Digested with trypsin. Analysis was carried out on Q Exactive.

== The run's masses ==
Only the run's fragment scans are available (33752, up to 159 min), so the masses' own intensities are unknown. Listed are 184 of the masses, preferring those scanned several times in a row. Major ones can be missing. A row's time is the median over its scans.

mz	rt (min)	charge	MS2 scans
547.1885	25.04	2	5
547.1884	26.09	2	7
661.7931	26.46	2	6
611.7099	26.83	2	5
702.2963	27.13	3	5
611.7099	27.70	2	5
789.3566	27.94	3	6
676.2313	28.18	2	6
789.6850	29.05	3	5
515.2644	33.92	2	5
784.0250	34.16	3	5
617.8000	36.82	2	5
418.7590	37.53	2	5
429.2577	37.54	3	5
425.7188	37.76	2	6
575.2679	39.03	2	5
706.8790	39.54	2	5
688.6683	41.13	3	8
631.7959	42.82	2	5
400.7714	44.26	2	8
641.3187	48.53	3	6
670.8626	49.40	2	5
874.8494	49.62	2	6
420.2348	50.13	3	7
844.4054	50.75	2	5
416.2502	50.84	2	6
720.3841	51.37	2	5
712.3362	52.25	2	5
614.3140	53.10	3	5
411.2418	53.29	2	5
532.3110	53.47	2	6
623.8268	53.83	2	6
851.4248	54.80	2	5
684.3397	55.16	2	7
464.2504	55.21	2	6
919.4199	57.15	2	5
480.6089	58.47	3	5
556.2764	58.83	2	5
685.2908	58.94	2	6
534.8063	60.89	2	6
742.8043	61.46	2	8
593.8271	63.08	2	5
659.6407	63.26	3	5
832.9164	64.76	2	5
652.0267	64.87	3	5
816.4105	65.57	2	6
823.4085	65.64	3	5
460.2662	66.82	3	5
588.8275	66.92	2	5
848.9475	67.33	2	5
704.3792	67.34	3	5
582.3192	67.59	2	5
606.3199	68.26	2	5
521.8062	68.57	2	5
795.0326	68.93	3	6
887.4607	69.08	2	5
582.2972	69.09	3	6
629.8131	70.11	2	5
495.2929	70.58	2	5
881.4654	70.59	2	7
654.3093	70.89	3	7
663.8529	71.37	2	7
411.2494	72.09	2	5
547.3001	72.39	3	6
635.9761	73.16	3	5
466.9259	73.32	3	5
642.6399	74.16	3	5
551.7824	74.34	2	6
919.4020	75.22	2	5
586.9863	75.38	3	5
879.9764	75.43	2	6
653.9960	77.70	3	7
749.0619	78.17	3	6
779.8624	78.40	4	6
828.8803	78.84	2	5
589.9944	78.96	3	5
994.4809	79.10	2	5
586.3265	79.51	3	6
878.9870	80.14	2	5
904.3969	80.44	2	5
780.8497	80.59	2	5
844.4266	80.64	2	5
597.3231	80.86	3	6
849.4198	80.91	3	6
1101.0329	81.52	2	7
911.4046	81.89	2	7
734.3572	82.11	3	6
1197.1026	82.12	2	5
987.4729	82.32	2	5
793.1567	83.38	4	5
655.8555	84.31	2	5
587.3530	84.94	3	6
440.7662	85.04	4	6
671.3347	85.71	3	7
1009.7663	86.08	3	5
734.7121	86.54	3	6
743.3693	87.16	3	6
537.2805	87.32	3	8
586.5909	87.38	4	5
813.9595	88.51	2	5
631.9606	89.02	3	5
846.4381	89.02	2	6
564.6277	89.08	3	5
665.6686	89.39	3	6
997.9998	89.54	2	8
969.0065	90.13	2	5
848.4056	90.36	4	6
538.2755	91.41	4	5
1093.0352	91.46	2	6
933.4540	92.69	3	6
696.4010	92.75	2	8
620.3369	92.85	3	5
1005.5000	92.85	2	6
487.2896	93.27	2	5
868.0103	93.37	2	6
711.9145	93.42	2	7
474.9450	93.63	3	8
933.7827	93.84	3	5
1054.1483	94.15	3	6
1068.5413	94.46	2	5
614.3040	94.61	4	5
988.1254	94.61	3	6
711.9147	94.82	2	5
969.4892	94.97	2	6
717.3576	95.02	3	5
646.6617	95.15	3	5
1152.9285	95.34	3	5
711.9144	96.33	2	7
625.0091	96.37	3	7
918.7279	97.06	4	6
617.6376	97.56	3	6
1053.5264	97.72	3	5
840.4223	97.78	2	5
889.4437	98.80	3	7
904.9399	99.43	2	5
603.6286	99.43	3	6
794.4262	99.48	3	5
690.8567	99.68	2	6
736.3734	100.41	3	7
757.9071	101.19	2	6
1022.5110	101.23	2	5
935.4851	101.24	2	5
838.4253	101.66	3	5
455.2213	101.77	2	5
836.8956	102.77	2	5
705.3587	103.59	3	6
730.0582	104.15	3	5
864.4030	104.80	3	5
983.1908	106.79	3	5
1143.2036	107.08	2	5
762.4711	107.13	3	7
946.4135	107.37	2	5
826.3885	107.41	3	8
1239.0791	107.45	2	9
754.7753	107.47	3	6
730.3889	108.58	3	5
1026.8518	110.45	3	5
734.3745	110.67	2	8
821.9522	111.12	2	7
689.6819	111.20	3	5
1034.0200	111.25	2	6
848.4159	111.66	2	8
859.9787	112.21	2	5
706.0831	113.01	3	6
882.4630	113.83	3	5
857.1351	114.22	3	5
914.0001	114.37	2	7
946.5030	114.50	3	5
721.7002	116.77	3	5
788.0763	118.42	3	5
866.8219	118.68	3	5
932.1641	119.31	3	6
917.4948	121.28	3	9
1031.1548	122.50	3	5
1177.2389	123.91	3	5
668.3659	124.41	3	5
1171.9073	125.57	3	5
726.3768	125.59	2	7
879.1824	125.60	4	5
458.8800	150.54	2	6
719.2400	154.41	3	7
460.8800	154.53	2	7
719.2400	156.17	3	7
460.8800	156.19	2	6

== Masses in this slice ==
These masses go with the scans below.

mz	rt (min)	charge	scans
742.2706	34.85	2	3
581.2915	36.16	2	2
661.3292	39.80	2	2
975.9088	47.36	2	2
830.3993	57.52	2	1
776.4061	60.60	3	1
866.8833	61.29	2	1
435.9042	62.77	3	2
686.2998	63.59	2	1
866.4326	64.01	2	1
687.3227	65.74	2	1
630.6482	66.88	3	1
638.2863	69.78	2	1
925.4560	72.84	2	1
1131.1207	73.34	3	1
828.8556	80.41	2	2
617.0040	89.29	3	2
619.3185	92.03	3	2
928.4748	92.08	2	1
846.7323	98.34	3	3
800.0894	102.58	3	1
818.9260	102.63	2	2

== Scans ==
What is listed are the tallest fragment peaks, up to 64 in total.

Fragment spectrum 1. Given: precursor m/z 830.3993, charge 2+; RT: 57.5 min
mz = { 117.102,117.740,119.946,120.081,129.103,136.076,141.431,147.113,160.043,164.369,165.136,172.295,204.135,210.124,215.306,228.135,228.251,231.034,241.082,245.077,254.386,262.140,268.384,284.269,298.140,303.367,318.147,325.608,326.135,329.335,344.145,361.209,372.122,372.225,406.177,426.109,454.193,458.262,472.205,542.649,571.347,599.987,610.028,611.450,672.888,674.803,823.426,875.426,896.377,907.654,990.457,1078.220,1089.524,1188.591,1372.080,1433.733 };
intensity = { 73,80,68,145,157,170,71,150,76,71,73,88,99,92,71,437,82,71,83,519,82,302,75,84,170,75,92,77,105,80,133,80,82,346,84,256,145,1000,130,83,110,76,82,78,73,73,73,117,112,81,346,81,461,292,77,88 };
Putative IDs:
1. EDVQVVDC[Carbamidomethyl]GSLPVDK	99%
Marked peaks: 458.262 y_4 | 245.077 b_2 | 1089.524 y_10 | 228.135 int. VQ | 990.457 y_9 | 262.140 y_2 | 1188.591 y_11 | 129.103 y_1-H2O | 147.113 y_1 | 454.193 b_4-H2O | 344.145 b_3 | 472.205 b_4 | 875.426 y_8 | 571.347 y_5 | 326.135 b_3-H2O | 361.209 y_3

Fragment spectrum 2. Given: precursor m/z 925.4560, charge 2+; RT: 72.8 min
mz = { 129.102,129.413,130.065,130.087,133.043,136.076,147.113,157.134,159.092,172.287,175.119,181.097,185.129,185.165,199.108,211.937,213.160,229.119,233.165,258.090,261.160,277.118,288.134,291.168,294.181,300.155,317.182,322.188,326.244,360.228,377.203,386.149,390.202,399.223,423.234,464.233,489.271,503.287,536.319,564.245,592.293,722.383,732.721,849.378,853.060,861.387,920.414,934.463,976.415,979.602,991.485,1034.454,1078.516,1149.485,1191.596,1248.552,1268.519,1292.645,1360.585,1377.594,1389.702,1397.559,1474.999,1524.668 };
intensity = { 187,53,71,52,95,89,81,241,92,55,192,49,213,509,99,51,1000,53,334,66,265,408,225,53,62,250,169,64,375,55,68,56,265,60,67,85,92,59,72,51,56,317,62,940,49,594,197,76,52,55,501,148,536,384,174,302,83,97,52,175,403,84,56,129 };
Putative IDs:
1. LVLFEVDNAPC[Carbamidomethyl]QSTEK	99%
Marked peaks: 213.160 b_2 | 849.378 y_7 | 185.165 a_2 | 1149.485 y_10 | 326.244 b_3 | 1248.552 y_11 | 390.202 int. LFE | 920.414 y_8 | 129.102 y_1-H2O | 1377.594 y_12 | 1034.454 y_9 | 1524.668 y_13 | 133.043 imm(C(cam)) | 489.271 int. VLFE | 464.233 y_4 | 147.113 y_1 | 377.203 y_3 | 386.149 int. PC[Carbamidomethyl]Q | 592.293 y_5 | 360.228 int. VLF | 130.087 y_1-NH3

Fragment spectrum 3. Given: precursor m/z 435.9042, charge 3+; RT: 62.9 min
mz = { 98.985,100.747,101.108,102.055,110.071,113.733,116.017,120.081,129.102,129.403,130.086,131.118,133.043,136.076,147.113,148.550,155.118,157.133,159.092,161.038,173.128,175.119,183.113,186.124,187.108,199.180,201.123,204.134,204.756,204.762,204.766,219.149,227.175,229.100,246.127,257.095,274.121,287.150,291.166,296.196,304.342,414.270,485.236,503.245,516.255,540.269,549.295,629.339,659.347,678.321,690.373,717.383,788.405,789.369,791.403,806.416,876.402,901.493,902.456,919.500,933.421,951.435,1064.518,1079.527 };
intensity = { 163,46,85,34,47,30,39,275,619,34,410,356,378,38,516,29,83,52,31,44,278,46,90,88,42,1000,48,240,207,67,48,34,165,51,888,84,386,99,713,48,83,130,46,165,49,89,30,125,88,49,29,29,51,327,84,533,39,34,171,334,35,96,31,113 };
Putative IDs:
1. ILC[Carbamidomethyl]LFRPDSGK	99%
Marked peaks: 199.180 a_2 | 246.127 int. LC[Carbamidomethyl]-CO | 291.166 y_3 | 129.102 y_1-H2O | 806.416 y_7 | 147.113 y_1 | 130.086 y_1-NH3 | 274.121 int. LC[Carbamidomethyl] | 133.043 imm(C(cam)) | 919.500 y_8 | 120.081 imm(F) | 204.134 y_2 | 227.175 b_2 | 503.245 y_5 | 1079.527 y_9 | 540.269 y_9^2 | 186.124 y_2-H2O | 659.347 y_6 | 101.108 imm(K) | 788.405 y_7-H2O | 516.255 int. FRPD | 485.236 y_5-H2O | 187.108 y_2-NH3 | 901.493 y_8-H2O

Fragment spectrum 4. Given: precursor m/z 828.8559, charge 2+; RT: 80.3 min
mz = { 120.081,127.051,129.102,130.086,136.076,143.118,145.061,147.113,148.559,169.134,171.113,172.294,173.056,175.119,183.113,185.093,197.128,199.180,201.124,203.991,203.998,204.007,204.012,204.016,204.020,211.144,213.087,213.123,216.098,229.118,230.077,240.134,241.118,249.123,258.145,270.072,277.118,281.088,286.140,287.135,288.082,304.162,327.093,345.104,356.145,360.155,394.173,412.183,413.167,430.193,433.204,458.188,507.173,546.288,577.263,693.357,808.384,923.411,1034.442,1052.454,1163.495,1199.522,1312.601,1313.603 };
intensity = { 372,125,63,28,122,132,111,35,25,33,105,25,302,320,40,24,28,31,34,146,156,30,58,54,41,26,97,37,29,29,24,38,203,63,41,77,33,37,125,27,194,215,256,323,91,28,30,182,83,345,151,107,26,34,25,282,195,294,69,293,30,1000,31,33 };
Putative IDs:
1. GDDGIFEDDFIEER	99%
Marked peaks: 1199.522 y_9 | 120.081 imm(F) | 430.193 a_5 | 345.104 b_4 | 175.119 y_1 | 173.056 b_2 | 923.411 y_7 | 1052.454 y_8 | 693.357 y_5 | 327.093 b_4-H2O | 304.162 y_2 | 808.384 y_6 | 288.082 b_3 | 433.204 y_3 | 143.118 int. GI-CO | 286.140 int. DGI | 145.061 a_2 | 458.188 b_5 | 171.113 int. GI | 270.072 b_3-H2O | 1034.442 y_8-H2O | 249.123 int. FE-CO | 546.288 y_4 | 277.118 int. FE | 1313.603 y_10 M+1 | 1312.601 y_10 | 287.135 y_2-NH3 | 507.173 int. FEDD

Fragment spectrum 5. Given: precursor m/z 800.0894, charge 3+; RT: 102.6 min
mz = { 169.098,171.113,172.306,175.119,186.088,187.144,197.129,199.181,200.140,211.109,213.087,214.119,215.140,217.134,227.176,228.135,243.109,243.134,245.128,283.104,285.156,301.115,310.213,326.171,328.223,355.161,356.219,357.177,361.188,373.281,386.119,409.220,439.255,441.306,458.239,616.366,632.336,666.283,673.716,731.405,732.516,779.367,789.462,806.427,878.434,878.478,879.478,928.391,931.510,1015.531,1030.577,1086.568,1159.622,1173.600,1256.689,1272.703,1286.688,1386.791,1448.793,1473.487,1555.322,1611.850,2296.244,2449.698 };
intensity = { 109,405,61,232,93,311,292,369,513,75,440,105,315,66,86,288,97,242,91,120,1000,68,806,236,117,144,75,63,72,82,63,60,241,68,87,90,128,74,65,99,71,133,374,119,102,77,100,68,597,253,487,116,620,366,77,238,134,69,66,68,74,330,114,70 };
Putative IDs:
1. AVNLGQGFPDLLSAHFVSEALGR	75%
2. another sequence or form	25%
Marked peaks: 285.156 b_3 | 171.113 b_2 | 1173.600 y_11 | 1611.850 y_15 | 1015.531 y_9 | 439.255 int. PDLL | 326.171 int. PDL | 175.119 y_1 | 1286.688 y_12 | 632.336 y_6 | 806.427 y_15^2 | 1086.568 y_10 | 731.405 y_7 | 243.109 int. GQG | 878.478 y_8 | 409.220 int. LSAH

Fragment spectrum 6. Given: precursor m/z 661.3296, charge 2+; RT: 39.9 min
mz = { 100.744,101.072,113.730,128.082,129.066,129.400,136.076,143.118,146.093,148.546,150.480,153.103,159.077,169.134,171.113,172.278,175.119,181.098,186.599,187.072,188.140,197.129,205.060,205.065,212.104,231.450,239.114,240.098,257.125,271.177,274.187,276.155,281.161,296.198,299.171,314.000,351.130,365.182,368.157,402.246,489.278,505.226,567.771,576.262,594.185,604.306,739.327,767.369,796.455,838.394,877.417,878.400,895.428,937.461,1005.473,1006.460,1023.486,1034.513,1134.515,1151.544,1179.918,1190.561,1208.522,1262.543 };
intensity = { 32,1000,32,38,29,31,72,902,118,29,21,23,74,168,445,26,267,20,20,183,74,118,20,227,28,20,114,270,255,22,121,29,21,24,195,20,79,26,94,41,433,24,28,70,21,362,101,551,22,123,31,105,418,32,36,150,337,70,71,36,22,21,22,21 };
Putative IDs:
1. GLQQQYDSQVR	99%
Marked peaks: 101.072 imm(Q) | 143.118 a_2 | 767.369 y_6 | 171.113 b_2 | 489.278 y_4 | 895.428 y_7 | 604.306 y_5 | 1023.486 y_8 | 175.119 y_1 | 257.125 int. QQ | 299.171 b_3 | 1006.460 y_8-NH3 | 274.187 y_2 | 878.400 y_7-NH3 | 136.076 imm(Y) | 1134.515 y_9-NH3 | 402.246 y_3 | 1151.544 y_9 | 1005.473 y_8-H2O | 877.417 y_7-H2O | 153.103 b_2-H2O | 271.177 a_3 | 281.161 b_3-H2O

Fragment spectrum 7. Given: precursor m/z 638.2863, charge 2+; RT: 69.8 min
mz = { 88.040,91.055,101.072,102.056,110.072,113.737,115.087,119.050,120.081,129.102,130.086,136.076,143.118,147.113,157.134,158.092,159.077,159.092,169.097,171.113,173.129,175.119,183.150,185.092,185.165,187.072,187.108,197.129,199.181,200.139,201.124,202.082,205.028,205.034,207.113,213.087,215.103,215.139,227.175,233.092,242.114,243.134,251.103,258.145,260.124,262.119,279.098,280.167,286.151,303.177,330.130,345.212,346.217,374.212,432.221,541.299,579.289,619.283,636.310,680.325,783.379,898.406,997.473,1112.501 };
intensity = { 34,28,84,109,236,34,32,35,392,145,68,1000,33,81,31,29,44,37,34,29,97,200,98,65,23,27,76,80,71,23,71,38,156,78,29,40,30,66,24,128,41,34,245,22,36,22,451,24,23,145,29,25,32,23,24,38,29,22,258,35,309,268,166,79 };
Putative IDs:
1. YDVDFGFEQR	99%
Marked peaks: 136.076 imm(Y) | 279.098 b_2 | 120.081 imm(F) | 783.379 y_6 | 898.406 y_7 | 636.310 y_5 | 251.103 a_2 | 175.119 y_1 | 997.473 y_8 | 303.177 y_2 | 102.056 imm(E) | 101.072 imm(Q) | 1112.501 y_9 | 187.108 int. DV-CO | 88.040 imm(D) | 215.103 int. DV | 158.092 y_1-NH3 | 579.289 y_4 | 330.130 int. DVD | 432.221 y_3 | 286.151 y_2-NH3 | 619.283 y_5-NH3

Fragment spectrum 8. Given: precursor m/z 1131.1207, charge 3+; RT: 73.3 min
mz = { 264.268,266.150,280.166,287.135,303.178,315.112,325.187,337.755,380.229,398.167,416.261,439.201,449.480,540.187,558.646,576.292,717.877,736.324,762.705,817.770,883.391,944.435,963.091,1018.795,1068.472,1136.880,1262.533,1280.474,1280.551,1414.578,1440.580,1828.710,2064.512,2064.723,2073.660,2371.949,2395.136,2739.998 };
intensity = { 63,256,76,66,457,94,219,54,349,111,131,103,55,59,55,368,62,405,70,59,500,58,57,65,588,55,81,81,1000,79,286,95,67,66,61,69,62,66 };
Putative IDs:
1. LNPMPGC[Carbamidomethyl]SLGMTGC[Carbamidomethyl]SGDSEC[Carbamidomethyl]PDGQFC[Carbamidomethyl]C[Carbamidomethyl]LQR	90%
Marked peaks: 1280.551 y_10 | 1068.472 y_8 | 883.391 y_6 | 303.178 y_2 | 736.324 y_5 | 576.292 y_4 | 1440.580 y_11 | 325.187 b_3 | 416.261 y_3 | 398.167 int. PDGQ | 439.201 b_4-NH3 | 1828.710 y_15 | 315.112 int. PGC[Carbamidomethyl] | 1262.533 y_10-H2O

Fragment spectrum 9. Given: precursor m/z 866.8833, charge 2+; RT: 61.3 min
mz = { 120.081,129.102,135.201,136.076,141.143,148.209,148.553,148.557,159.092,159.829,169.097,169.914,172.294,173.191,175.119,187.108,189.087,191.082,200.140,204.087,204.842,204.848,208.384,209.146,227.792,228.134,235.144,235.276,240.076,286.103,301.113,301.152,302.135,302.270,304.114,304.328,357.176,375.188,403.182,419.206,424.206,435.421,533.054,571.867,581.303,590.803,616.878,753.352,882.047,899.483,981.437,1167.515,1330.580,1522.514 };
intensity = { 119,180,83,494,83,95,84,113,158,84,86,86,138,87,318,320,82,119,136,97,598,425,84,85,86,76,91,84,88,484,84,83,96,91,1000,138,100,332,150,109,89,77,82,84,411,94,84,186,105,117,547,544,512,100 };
Putative IDs:
1. TSDVYWNNGDGTFTR	99%
Marked peaks: 304.114 b_3 | 981.437 y_9 | 1167.515 y_10 | 1330.580 y_11 | 136.076 imm(Y) | 286.103 b_3-H2O | 581.303 y_5 | 375.188 a_4 | 175.119 y_1 | 753.352 y_7 | 159.092 imm(W) | 403.182 b_4 | 120.081 imm(F) | 302.135 int. SDV | 189.087 b_2

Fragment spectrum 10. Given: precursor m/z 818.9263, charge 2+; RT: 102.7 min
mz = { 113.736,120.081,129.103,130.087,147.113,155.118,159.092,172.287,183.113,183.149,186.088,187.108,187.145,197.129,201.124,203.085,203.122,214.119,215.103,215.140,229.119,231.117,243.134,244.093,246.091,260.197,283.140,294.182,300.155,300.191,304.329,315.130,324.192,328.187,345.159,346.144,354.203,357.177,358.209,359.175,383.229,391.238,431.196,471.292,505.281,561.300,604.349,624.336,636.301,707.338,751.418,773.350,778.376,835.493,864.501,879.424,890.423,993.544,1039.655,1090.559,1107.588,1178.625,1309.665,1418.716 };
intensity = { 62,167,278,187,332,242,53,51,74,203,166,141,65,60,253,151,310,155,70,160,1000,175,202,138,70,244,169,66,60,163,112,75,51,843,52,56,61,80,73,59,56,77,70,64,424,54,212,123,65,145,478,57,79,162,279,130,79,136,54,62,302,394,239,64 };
Putative IDs:
1. LDVMANELFVNMLK	99%
Marked peaks: 229.119 b_2 | 328.187 b_3 | 751.418 y_6 | 505.281 y_4 | 1178.625 y_10 | 147.113 y_1 | 203.122 int. VM-CO | 1107.588 y_9 | 864.501 y_7 | 129.103 y_1-H2O | 201.124 a_2 | 260.197 y_2 | 1309.665 y_11 | 604.349 y_5 | 243.134 int. EL | 130.087 y_1-NH3 | 231.117 int. VM | 120.081 imm(F) | 186.088 int. AN | 300.191 a_3 | 215.140 int. EL-CO | 214.119 int. VN | 203.085 int. MA | 187.108 int. DV-CO | 244.093 int. NE | 993.544 y_8 | 357.177 int. NEL | 391.238 y_3 | 315.130 int. ANE | 246.091 int. NM | 215.103 int. DV | 1090.559 y_9-NH3 | 359.175 int. NML | 773.350 b_7 | 346.144 int. DVM | 345.159 int. VNM

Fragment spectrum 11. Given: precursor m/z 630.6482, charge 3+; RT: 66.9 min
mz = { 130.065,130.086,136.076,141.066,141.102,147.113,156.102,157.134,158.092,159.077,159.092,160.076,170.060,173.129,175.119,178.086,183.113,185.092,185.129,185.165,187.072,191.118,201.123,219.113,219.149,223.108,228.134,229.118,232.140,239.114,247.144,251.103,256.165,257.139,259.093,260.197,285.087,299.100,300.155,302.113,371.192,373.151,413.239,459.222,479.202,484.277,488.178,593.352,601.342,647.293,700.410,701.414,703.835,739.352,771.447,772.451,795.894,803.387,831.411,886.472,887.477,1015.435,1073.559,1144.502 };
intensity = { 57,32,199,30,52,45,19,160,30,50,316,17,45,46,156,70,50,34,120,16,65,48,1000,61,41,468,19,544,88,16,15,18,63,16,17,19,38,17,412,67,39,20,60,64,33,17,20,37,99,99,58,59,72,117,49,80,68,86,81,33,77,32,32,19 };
Putative IDs:
1. DIALAFVQDNRPASC[Carbamidomethyl]GR	99%
Marked peaks: 201.123 a_2 | 229.118 b_2 | 300.155 b_3 | 157.134 int. IA-CO | 175.119 y_1 | 185.129 int. IA | 739.352 y_13^2 | 647.293 y_6 | 232.140 y_2 | 803.387 y_7 | 831.411 y_15^2 | 703.835 y_12^2 | 795.894 y_14^2 | 459.222 y_8^2 | 256.165 int. ALA | 219.113 int. AF | 413.239 b_4 | 159.077 int. AS | 191.118 int. AF-CO | 219.149 int. FV-CO | 479.202 y_4 | 1015.435 y_9-NH3 | 158.092 y_1-NH3 | 141.066 int. AS-H2O | 228.134 int. VQ | 484.277 b_5 | 247.144 int. FV

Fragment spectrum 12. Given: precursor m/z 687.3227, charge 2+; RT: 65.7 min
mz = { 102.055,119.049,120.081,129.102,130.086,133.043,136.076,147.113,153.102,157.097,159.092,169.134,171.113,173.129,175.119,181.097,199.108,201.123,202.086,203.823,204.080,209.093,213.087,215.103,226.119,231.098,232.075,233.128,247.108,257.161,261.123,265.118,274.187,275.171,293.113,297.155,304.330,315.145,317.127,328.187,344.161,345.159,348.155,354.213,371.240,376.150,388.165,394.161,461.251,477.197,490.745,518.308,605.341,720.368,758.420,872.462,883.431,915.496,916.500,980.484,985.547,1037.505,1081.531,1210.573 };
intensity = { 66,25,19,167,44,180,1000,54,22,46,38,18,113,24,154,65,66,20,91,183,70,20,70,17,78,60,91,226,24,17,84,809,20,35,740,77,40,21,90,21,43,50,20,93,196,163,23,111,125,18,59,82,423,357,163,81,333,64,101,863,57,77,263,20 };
Putative IDs:
1. YETPYDSFPVR	99%
Marked peaks: 136.076 imm(Y) | 980.484 y_8 | 265.118 a_2 | 293.113 b_2 | 605.341 y_5 | 720.368 y_6 | 883.431 y_7 | 1081.531 y_9 | 233.128 int. PY-CO | 371.240 y_3 | 376.150 b_3-H2O | 175.119 y_1 | 171.113 int. TP-CO | 394.161 b_3 | 354.213 y_3-NH3 | 261.123 int. PY | 518.308 y_4 | 213.087 int. ET-H2O | 199.108 int. TP | 102.055 imm(E) | 181.097 int. TP-H2O | 231.098 int. ET | 490.745 y_8^2 | 1210.573 y_10 | 274.187 y_2 | 120.081 imm(F) | 477.197 int. TPYD | 257.161 y_2-NH3

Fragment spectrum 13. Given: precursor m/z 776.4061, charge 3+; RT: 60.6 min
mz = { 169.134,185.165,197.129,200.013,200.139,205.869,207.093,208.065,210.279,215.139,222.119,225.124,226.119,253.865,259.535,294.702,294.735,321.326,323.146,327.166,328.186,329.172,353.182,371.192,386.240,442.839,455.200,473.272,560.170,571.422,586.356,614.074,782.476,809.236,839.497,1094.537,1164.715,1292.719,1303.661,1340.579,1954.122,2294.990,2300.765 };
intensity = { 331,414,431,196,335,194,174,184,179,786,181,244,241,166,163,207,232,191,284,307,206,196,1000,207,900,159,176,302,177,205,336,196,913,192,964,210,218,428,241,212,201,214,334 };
Putative IDs:
1. ELQVNEGHQPGADLGPVISPAAK	90%
Marked peaks: 353.182 b_3-H2O | 839.497 y_9 | 782.476 y_8 | 386.240 y_4 | 215.139 a_2 | 197.129 int. PV | 1292.719 y_14 | 586.356 y_6 | 200.139 y_2-H2O | 169.134 int. PV-CO | 327.166 int. SPAA | 473.272 y_5 | 323.146 int. GHQ | 225.124 b_2-H2O | 226.119 int. QP | 371.192 b_3

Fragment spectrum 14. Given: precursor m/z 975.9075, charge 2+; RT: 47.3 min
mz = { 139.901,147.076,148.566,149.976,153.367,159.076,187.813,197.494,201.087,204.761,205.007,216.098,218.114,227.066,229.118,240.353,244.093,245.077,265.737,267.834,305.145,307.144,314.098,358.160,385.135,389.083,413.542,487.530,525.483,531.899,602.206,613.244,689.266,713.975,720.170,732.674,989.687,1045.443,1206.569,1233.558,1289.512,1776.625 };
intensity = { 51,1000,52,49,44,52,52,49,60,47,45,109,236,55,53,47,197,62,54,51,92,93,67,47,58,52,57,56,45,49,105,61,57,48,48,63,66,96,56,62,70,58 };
Putative IDs:
1. NEDNEDTKVEDIEDSAQ	90%
Marked peaks: 147.076 y_1 | 218.114 y_2 | 244.093 b_2 | 216.098 a_2 | 602.206 b_5 | 1045.443 b_9 | 305.145 y_3 | 1289.512 b_11 | 245.077 int. ED | 201.087 y_2-NH3 | 227.066 b_2-NH3 | 229.118 int. VE | 159.076 int. SA | 358.160 int. EDI

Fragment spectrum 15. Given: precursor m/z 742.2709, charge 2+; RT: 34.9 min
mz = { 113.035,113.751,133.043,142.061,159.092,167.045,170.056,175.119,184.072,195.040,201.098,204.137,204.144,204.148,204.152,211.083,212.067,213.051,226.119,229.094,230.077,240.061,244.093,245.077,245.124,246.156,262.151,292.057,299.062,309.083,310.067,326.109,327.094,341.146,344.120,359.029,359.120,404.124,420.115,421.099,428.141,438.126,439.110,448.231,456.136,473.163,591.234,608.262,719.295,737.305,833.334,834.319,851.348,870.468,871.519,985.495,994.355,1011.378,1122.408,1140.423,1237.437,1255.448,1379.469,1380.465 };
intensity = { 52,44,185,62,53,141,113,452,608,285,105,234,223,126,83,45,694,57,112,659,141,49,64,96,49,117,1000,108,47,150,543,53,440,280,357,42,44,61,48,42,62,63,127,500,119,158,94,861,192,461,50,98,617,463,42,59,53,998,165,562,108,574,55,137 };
Putative IDs: none found

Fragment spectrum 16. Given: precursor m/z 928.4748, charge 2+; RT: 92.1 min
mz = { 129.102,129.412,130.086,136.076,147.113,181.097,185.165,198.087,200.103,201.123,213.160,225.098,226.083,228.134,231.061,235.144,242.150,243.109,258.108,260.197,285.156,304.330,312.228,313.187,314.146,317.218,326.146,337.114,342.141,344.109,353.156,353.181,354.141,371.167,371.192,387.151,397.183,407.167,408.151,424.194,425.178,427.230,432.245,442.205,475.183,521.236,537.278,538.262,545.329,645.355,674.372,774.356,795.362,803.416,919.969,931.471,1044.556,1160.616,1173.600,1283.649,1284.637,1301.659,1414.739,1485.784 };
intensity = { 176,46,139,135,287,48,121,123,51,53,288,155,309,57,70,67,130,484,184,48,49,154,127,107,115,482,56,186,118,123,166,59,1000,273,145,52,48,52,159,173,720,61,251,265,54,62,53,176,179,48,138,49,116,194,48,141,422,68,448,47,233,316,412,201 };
Putative IDs:
1. QNQALQELQEEIDGLK	99%
Marked peaks: 354.141 b_3-NH3 | 425.178 b_4-NH3 | 243.109 b_2 | 317.218 y_3 | 1173.600 y_10 | 1044.556 y_9 | 1414.739 y_12 | 1301.659 y_11 | 226.083 b_2-NH3 | 147.113 y_1 | 371.167 b_3 | 442.205 b_4 | 432.245 y_4 | 1284.637 y_11-NH3 | 1485.784 y_13 | 803.416 y_7 | 258.108 int. QE | 545.329 y_5 | 129.102 y_1-H2O | 538.262 b_5-NH3 | 424.194 b_4-H2O | 353.156 b_3-H2O | 225.098 b_2-H2O | 371.192 int. LQE | 931.471 y_8 | 130.086 y_1-NH3 | 674.372 y_6 | 242.150 int. LQ | 795.362 b_7-NH3 | 314.146 int. NQA | 313.187 int. QAL | 427.230 int. NQAL | 353.181 int. LQE-H2O | 537.278 b_5-H2O | 387.151 int. QEE | 200.103 int. QA | 919.969 p-NH3^2 | 260.197 y_2 | 1283.649 y_11-H2O

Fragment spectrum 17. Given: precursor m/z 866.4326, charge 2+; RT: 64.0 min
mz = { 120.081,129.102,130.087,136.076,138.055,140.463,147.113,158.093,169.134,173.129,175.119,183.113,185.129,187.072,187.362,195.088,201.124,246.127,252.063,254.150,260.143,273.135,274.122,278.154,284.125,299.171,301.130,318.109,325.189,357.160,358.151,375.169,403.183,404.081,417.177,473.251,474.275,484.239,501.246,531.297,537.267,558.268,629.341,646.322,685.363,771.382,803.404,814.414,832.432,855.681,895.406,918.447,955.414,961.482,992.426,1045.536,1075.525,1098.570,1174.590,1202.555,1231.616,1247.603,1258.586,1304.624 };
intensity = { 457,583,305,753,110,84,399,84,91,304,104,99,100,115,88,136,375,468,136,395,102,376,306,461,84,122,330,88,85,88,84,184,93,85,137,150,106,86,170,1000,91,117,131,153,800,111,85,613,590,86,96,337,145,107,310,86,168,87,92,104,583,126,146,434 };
Putative IDs:
1. SIYHGVNFPADGPVMK	99%
Marked peaks: 531.297 y_5 | 136.076 imm(Y) | 814.414 y_8 | 1231.616 y_12 | 129.102 y_1-H2O | 278.154 y_2 | 120.081 imm(F) | 147.113 y_1 | 254.150 int. GPV | 273.135 int. YH-CO | 201.124 b_2 | 918.447 b_8 | 301.130 int. YH | 130.087 y_1-NH3 | 173.129 a_2 | 501.246 b_4 | 1075.525 y_10 | 646.322 y_6 | 473.251 a_4 | 1258.586 b_12 | 195.088 int. HG | 558.268 b_5 | 187.072 int. AD | 771.382 b_7 | 961.482 y_9 | 474.275 y_4 | 260.143 y_2-H2O | 183.113 b_2-H2O | 1174.590 y_11 | 537.267 int. PADGPV | 358.151 int. YHG | 284.125 int. PAD

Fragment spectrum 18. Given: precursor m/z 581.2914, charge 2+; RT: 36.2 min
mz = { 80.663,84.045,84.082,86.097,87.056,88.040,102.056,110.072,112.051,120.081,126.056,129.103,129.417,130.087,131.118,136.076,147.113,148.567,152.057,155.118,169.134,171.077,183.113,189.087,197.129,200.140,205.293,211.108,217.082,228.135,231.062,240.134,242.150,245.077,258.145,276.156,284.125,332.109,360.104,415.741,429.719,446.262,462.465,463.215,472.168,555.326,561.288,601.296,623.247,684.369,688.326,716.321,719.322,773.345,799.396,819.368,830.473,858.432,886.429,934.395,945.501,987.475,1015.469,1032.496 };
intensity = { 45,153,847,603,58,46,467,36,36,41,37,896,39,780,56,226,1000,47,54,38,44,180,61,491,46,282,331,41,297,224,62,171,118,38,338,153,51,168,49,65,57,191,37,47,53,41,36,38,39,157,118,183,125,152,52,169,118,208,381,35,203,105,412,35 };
Putative IDs:
1. SEDLRDGLEK	99%
Marked peaks: 147.113 y_1 | 129.103 y_1-H2O | 84.082 imm(K-NH3) | 130.087 y_1-NH3 | 86.097 imm(L/I) | 189.087 a_2 | 102.056 imm(E) | 1015.469 b_9 | 886.429 b_8 | 258.145 y_2-H2O | 217.082 b_2 | 858.432 a_8 | 945.501 y_8 | 446.262 y_4 | 716.321 b_6 | 332.109 b_3 | 276.156 y_2 | 84.045 imm(E-H2O) | 773.345 b_7 | 830.473 y_7 | 688.326 a_6 | 987.475 a_9 | 415.741 y_7^2 | 88.040 imm(D) | 245.077 int. ED | 601.296 b_5 | 561.288 y_5

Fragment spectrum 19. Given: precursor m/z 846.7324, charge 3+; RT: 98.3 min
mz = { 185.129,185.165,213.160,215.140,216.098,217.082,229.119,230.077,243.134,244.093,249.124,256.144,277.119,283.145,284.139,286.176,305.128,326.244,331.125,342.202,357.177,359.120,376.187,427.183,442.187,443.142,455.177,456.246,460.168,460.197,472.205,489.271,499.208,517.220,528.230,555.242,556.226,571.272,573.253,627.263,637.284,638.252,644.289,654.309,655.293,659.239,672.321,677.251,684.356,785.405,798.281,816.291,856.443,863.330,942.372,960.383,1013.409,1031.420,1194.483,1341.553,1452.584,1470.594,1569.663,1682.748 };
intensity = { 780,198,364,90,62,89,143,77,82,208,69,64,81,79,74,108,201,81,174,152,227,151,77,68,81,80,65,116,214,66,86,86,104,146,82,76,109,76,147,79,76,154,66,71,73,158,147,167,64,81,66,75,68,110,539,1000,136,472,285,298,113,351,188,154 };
Putative IDs:
1. AITDNELVLVEFYAPWC[Carbamidomethyl]GH[Oxidation]C[Carbamidomethyl]K	75%
2. another sequence or form	25%
Marked peaks: 960.383 y_7 | 185.129 b_2 | 1031.420 y_8 | 213.160 int. LV | 1470.594 y_11 | 1341.553 y_10 | 1194.483 y_9 | 357.177 int. NEL | 460.168 int. TDNE | 244.093 int. NE | 185.165 int. LV-CO | 1569.663 y_12 | 331.125 int. TDN | 677.251 y_5 | 1682.748 y_13 | 342.202 int. ELV | 359.120 int. DNE | 517.220 y_4 | 229.119 int. VE | 456.246 int. NELV | 1452.584 y_11-H2O | 863.330 y_6 | 286.176 b_3 | 499.208 y_4-H2O | 215.140 int. IT | 217.082 int. TD | 472.205 int. DNEL | 489.271 int. LVEF | 243.134 int. EL | 277.119 int. EF | 442.187 y_3-H2O | 326.244 int. LVL | 627.263 b_6-NH3 | 376.187 int. VEF | 230.077 int. DN | 284.139 int. PW | 249.124 int. EF-CO | 856.443 b_8 | 644.289 b_6 | 460.197 y_3 | 256.144 int. PW-CO | 216.098 int. NE-CO

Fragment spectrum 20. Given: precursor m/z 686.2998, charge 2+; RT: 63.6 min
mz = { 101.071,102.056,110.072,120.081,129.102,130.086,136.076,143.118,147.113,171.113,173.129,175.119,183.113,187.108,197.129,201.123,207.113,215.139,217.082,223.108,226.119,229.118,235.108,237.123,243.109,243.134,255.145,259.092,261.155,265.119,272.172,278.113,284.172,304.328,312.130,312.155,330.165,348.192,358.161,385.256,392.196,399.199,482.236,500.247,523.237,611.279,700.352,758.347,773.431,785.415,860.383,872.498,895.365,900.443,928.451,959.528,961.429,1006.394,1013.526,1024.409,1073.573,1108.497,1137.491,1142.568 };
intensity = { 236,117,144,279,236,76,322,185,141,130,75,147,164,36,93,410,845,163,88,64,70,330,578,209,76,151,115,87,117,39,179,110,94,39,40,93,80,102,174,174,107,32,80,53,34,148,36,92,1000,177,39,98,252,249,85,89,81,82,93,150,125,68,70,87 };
Putative IDs:
1. SFLEGGEEMMNK	99%
Marked peaks: 207.113 a_2 | 235.108 b_2 | 120.081 imm(F) | 895.365 y_8 | 129.102 y_1-H2O | 1024.409 y_9 | 147.113 y_1 | 102.056 imm(E) | 261.155 y_2 | 392.196 y_3 | 348.192 b_3 | 1006.394 y_9-H2O | 130.086 y_1-NH3 | 1137.491 y_10 | 523.237 y_4
Likely co-fragmented peptide: ITDLGIFPDDHK, charge 2, m/z 685.85; its peaks: 215.139 b_2 | 284.172 y_2 | 330.165 b_3 | 399.199 y_3 | 611.279 y_5 | 758.347 y_6 | 928.451 y_8

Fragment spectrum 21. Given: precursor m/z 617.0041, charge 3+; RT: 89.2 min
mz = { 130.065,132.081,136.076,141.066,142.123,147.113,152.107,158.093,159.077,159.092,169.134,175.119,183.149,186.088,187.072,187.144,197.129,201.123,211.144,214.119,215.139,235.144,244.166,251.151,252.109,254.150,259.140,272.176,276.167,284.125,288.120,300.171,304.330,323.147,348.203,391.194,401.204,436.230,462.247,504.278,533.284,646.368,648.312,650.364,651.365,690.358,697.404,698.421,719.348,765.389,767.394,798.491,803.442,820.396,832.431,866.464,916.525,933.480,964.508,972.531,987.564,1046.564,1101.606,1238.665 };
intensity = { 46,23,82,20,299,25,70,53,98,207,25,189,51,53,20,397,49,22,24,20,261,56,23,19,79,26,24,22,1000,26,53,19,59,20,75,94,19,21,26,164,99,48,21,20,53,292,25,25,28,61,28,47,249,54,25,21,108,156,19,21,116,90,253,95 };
Putative IDs:
1. ITGEPLHNAIIWLDTR	99%
Marked peaks: 276.167 y_2 | 187.144 a_2 | 690.358 y_5 | 215.139 b_2 | 1101.606 y_9 | 803.442 y_6 | 159.092 imm(W) | 175.119 y_1 | 504.278 y_4 | 933.480 b_9 | 987.564 y_8 | 916.525 y_7 | 533.284 int. PLHNA | 159.077 int. TG | 1238.665 y_10 | 391.194 y_3 | 1046.564 b_10 | 252.109 int. HN | 348.203 int. PLH | 288.120 int. TGE | 158.093 y_1-NH3 | 186.088 int. NA | 183.149 int. PL-CO | 197.129 b_2-H2O | 646.368 int. PLHNAI | 254.150 b_3-H2O | 284.125 int. GEP | 462.247 int. PLHN | 211.144 int. PL | 259.140 y_2-NH3 | 244.166 a_3 | 272.176 int. IW-CO | 436.230 int. LHNA | 323.147 int. HNA | 187.072 int. GE | 141.066 int. TG-H2O | 251.151 int. LH | 300.171 int. IW | 401.204 b_4

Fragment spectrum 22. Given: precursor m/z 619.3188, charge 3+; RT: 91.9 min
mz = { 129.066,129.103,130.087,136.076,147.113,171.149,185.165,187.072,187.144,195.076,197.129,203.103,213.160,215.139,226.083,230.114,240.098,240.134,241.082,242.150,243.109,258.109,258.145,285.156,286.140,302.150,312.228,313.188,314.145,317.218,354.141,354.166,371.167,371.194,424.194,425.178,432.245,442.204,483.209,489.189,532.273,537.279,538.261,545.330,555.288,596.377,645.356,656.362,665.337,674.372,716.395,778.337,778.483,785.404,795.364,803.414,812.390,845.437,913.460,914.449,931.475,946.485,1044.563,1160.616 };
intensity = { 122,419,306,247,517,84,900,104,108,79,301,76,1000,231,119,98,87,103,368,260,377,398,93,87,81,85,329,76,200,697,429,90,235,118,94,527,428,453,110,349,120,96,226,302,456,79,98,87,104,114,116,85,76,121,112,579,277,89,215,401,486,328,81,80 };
Same neutral mass as scan 16, at another charge and at about the same time. Shared peaks include that scan's y_1, y_3, y_4, y_5, y_6, y_7, y_8 and y_9.
Putative IDs:
1. QNQALQELQEEIDGLK	99%
Marked peaks: 317.218 y_3 | 803.414 y_7 | 425.178 b_4-NH3 | 147.113 y_1 | 931.475 y_8 | 555.288 b_5 | 442.204 b_4 | 354.141 b_3-NH3 | 432.245 y_4 | 129.103 y_1-H2O | 914.449 y_8-NH3 | 258.109 int. QE | 243.109 b_2 | 130.087 y_1-NH3 | 545.330 y_5 | 812.390 b_7 | 242.150 int. LQ | 371.167 b_3 | 538.261 b_5-NH3 | 913.460 y_8-H2O | 314.145 int. NQA | 785.404 y_7-H2O | 226.083 b_2-NH3 | 371.194 int. LQE | 674.372 y_6 | 795.364 b_7-NH3 | 665.337 b_6-H2O | 230.114 int. QE-CO | 537.279 b_5-H2O | 424.194 b_4-H2O | 240.098 int. QE-H2O | 656.362 y_6-H2O | 1044.563 y_9 | 286.140 int. IDG | 313.188 int. QAL

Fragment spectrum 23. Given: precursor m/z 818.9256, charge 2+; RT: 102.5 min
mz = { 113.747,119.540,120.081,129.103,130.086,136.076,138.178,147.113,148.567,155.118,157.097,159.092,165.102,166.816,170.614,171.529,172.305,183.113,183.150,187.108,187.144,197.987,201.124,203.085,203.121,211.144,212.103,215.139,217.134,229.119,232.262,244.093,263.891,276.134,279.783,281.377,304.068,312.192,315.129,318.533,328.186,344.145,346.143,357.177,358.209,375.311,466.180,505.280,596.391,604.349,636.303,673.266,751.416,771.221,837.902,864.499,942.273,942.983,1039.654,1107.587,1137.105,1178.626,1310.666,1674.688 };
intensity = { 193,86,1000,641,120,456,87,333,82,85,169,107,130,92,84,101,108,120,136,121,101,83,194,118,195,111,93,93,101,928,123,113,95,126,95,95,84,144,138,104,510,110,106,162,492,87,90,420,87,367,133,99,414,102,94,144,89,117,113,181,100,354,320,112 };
The same precursor as scan 10 and at about the same time. Shared peaks include scan 10's b_3, y_1, y_4, y_5, y_6, y_7, y_9 and y_10.
Putative IDs:
1. LDVMANELFVNMLK	99%
Marked peaks: 120.081 imm(F) | 229.119 b_2 | 129.103 y_1-H2O | 328.186 b_3 | 505.280 y_4 | 751.416 y_6 | 604.349 y_5 | 1178.626 y_10 | 147.113 y_1 | 201.124 a_2 | 1107.587 y_9 | 357.177 int. NEL | 864.499 y_7 | 315.129 int. ANE | 130.086 y_1-NH3 | 203.085 int. MA | 244.093 int. NE | 346.143 int. DVM

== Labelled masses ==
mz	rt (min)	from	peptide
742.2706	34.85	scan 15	unassigned
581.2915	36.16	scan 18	SEDLRDGLEK
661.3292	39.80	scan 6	GLQQQYDSQVR
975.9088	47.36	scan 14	NEDNEDTKVEDIEDSAQ
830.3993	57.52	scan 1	EDVQVVDC[Carbamidomethyl]GSLPVDK
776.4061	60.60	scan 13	ELQVNEGHQPGADLGPVISPAAK
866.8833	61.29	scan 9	TSDVYWNNGDGTFTR
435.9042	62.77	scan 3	ILC[Carbamidomethyl]LFRPDSGK
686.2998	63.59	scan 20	SFLEGGEEMMNK
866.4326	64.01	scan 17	SIYHGVNFPADGPVMK
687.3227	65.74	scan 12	YETPYDSFPVR
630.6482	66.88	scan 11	DIALAFVQDNRPASC[Carbamidomethyl]GR
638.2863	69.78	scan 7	YDVDFGFEQR
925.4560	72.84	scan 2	LVLFEVDNAPC[Carbamidomethyl]QSTEK
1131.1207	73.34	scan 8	LNPMPGC[Carbamidomethyl]SLGMTGC[Carbamidomethyl]SGDSEC[Carbamidomethyl]PDGQFC[Carbamidomethyl]C[Carbamidomethyl]LQR
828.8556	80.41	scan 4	GDDGIFEDDFIEER
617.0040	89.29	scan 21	ITGEPLHNAIIWLDTR
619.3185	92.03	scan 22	QNQALQELQEEIDGLK
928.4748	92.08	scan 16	QNQALQELQEEIDGLK
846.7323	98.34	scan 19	AITDNELVLVEFYAPWC[Carbamidomethyl]GH[Oxidation]C[Carbamidomethyl]K (uncertain)
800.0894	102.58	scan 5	AVNLGQGFPDLLSAHFVSEALGR (uncertain)
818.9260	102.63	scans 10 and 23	LDVMANELFVNMLK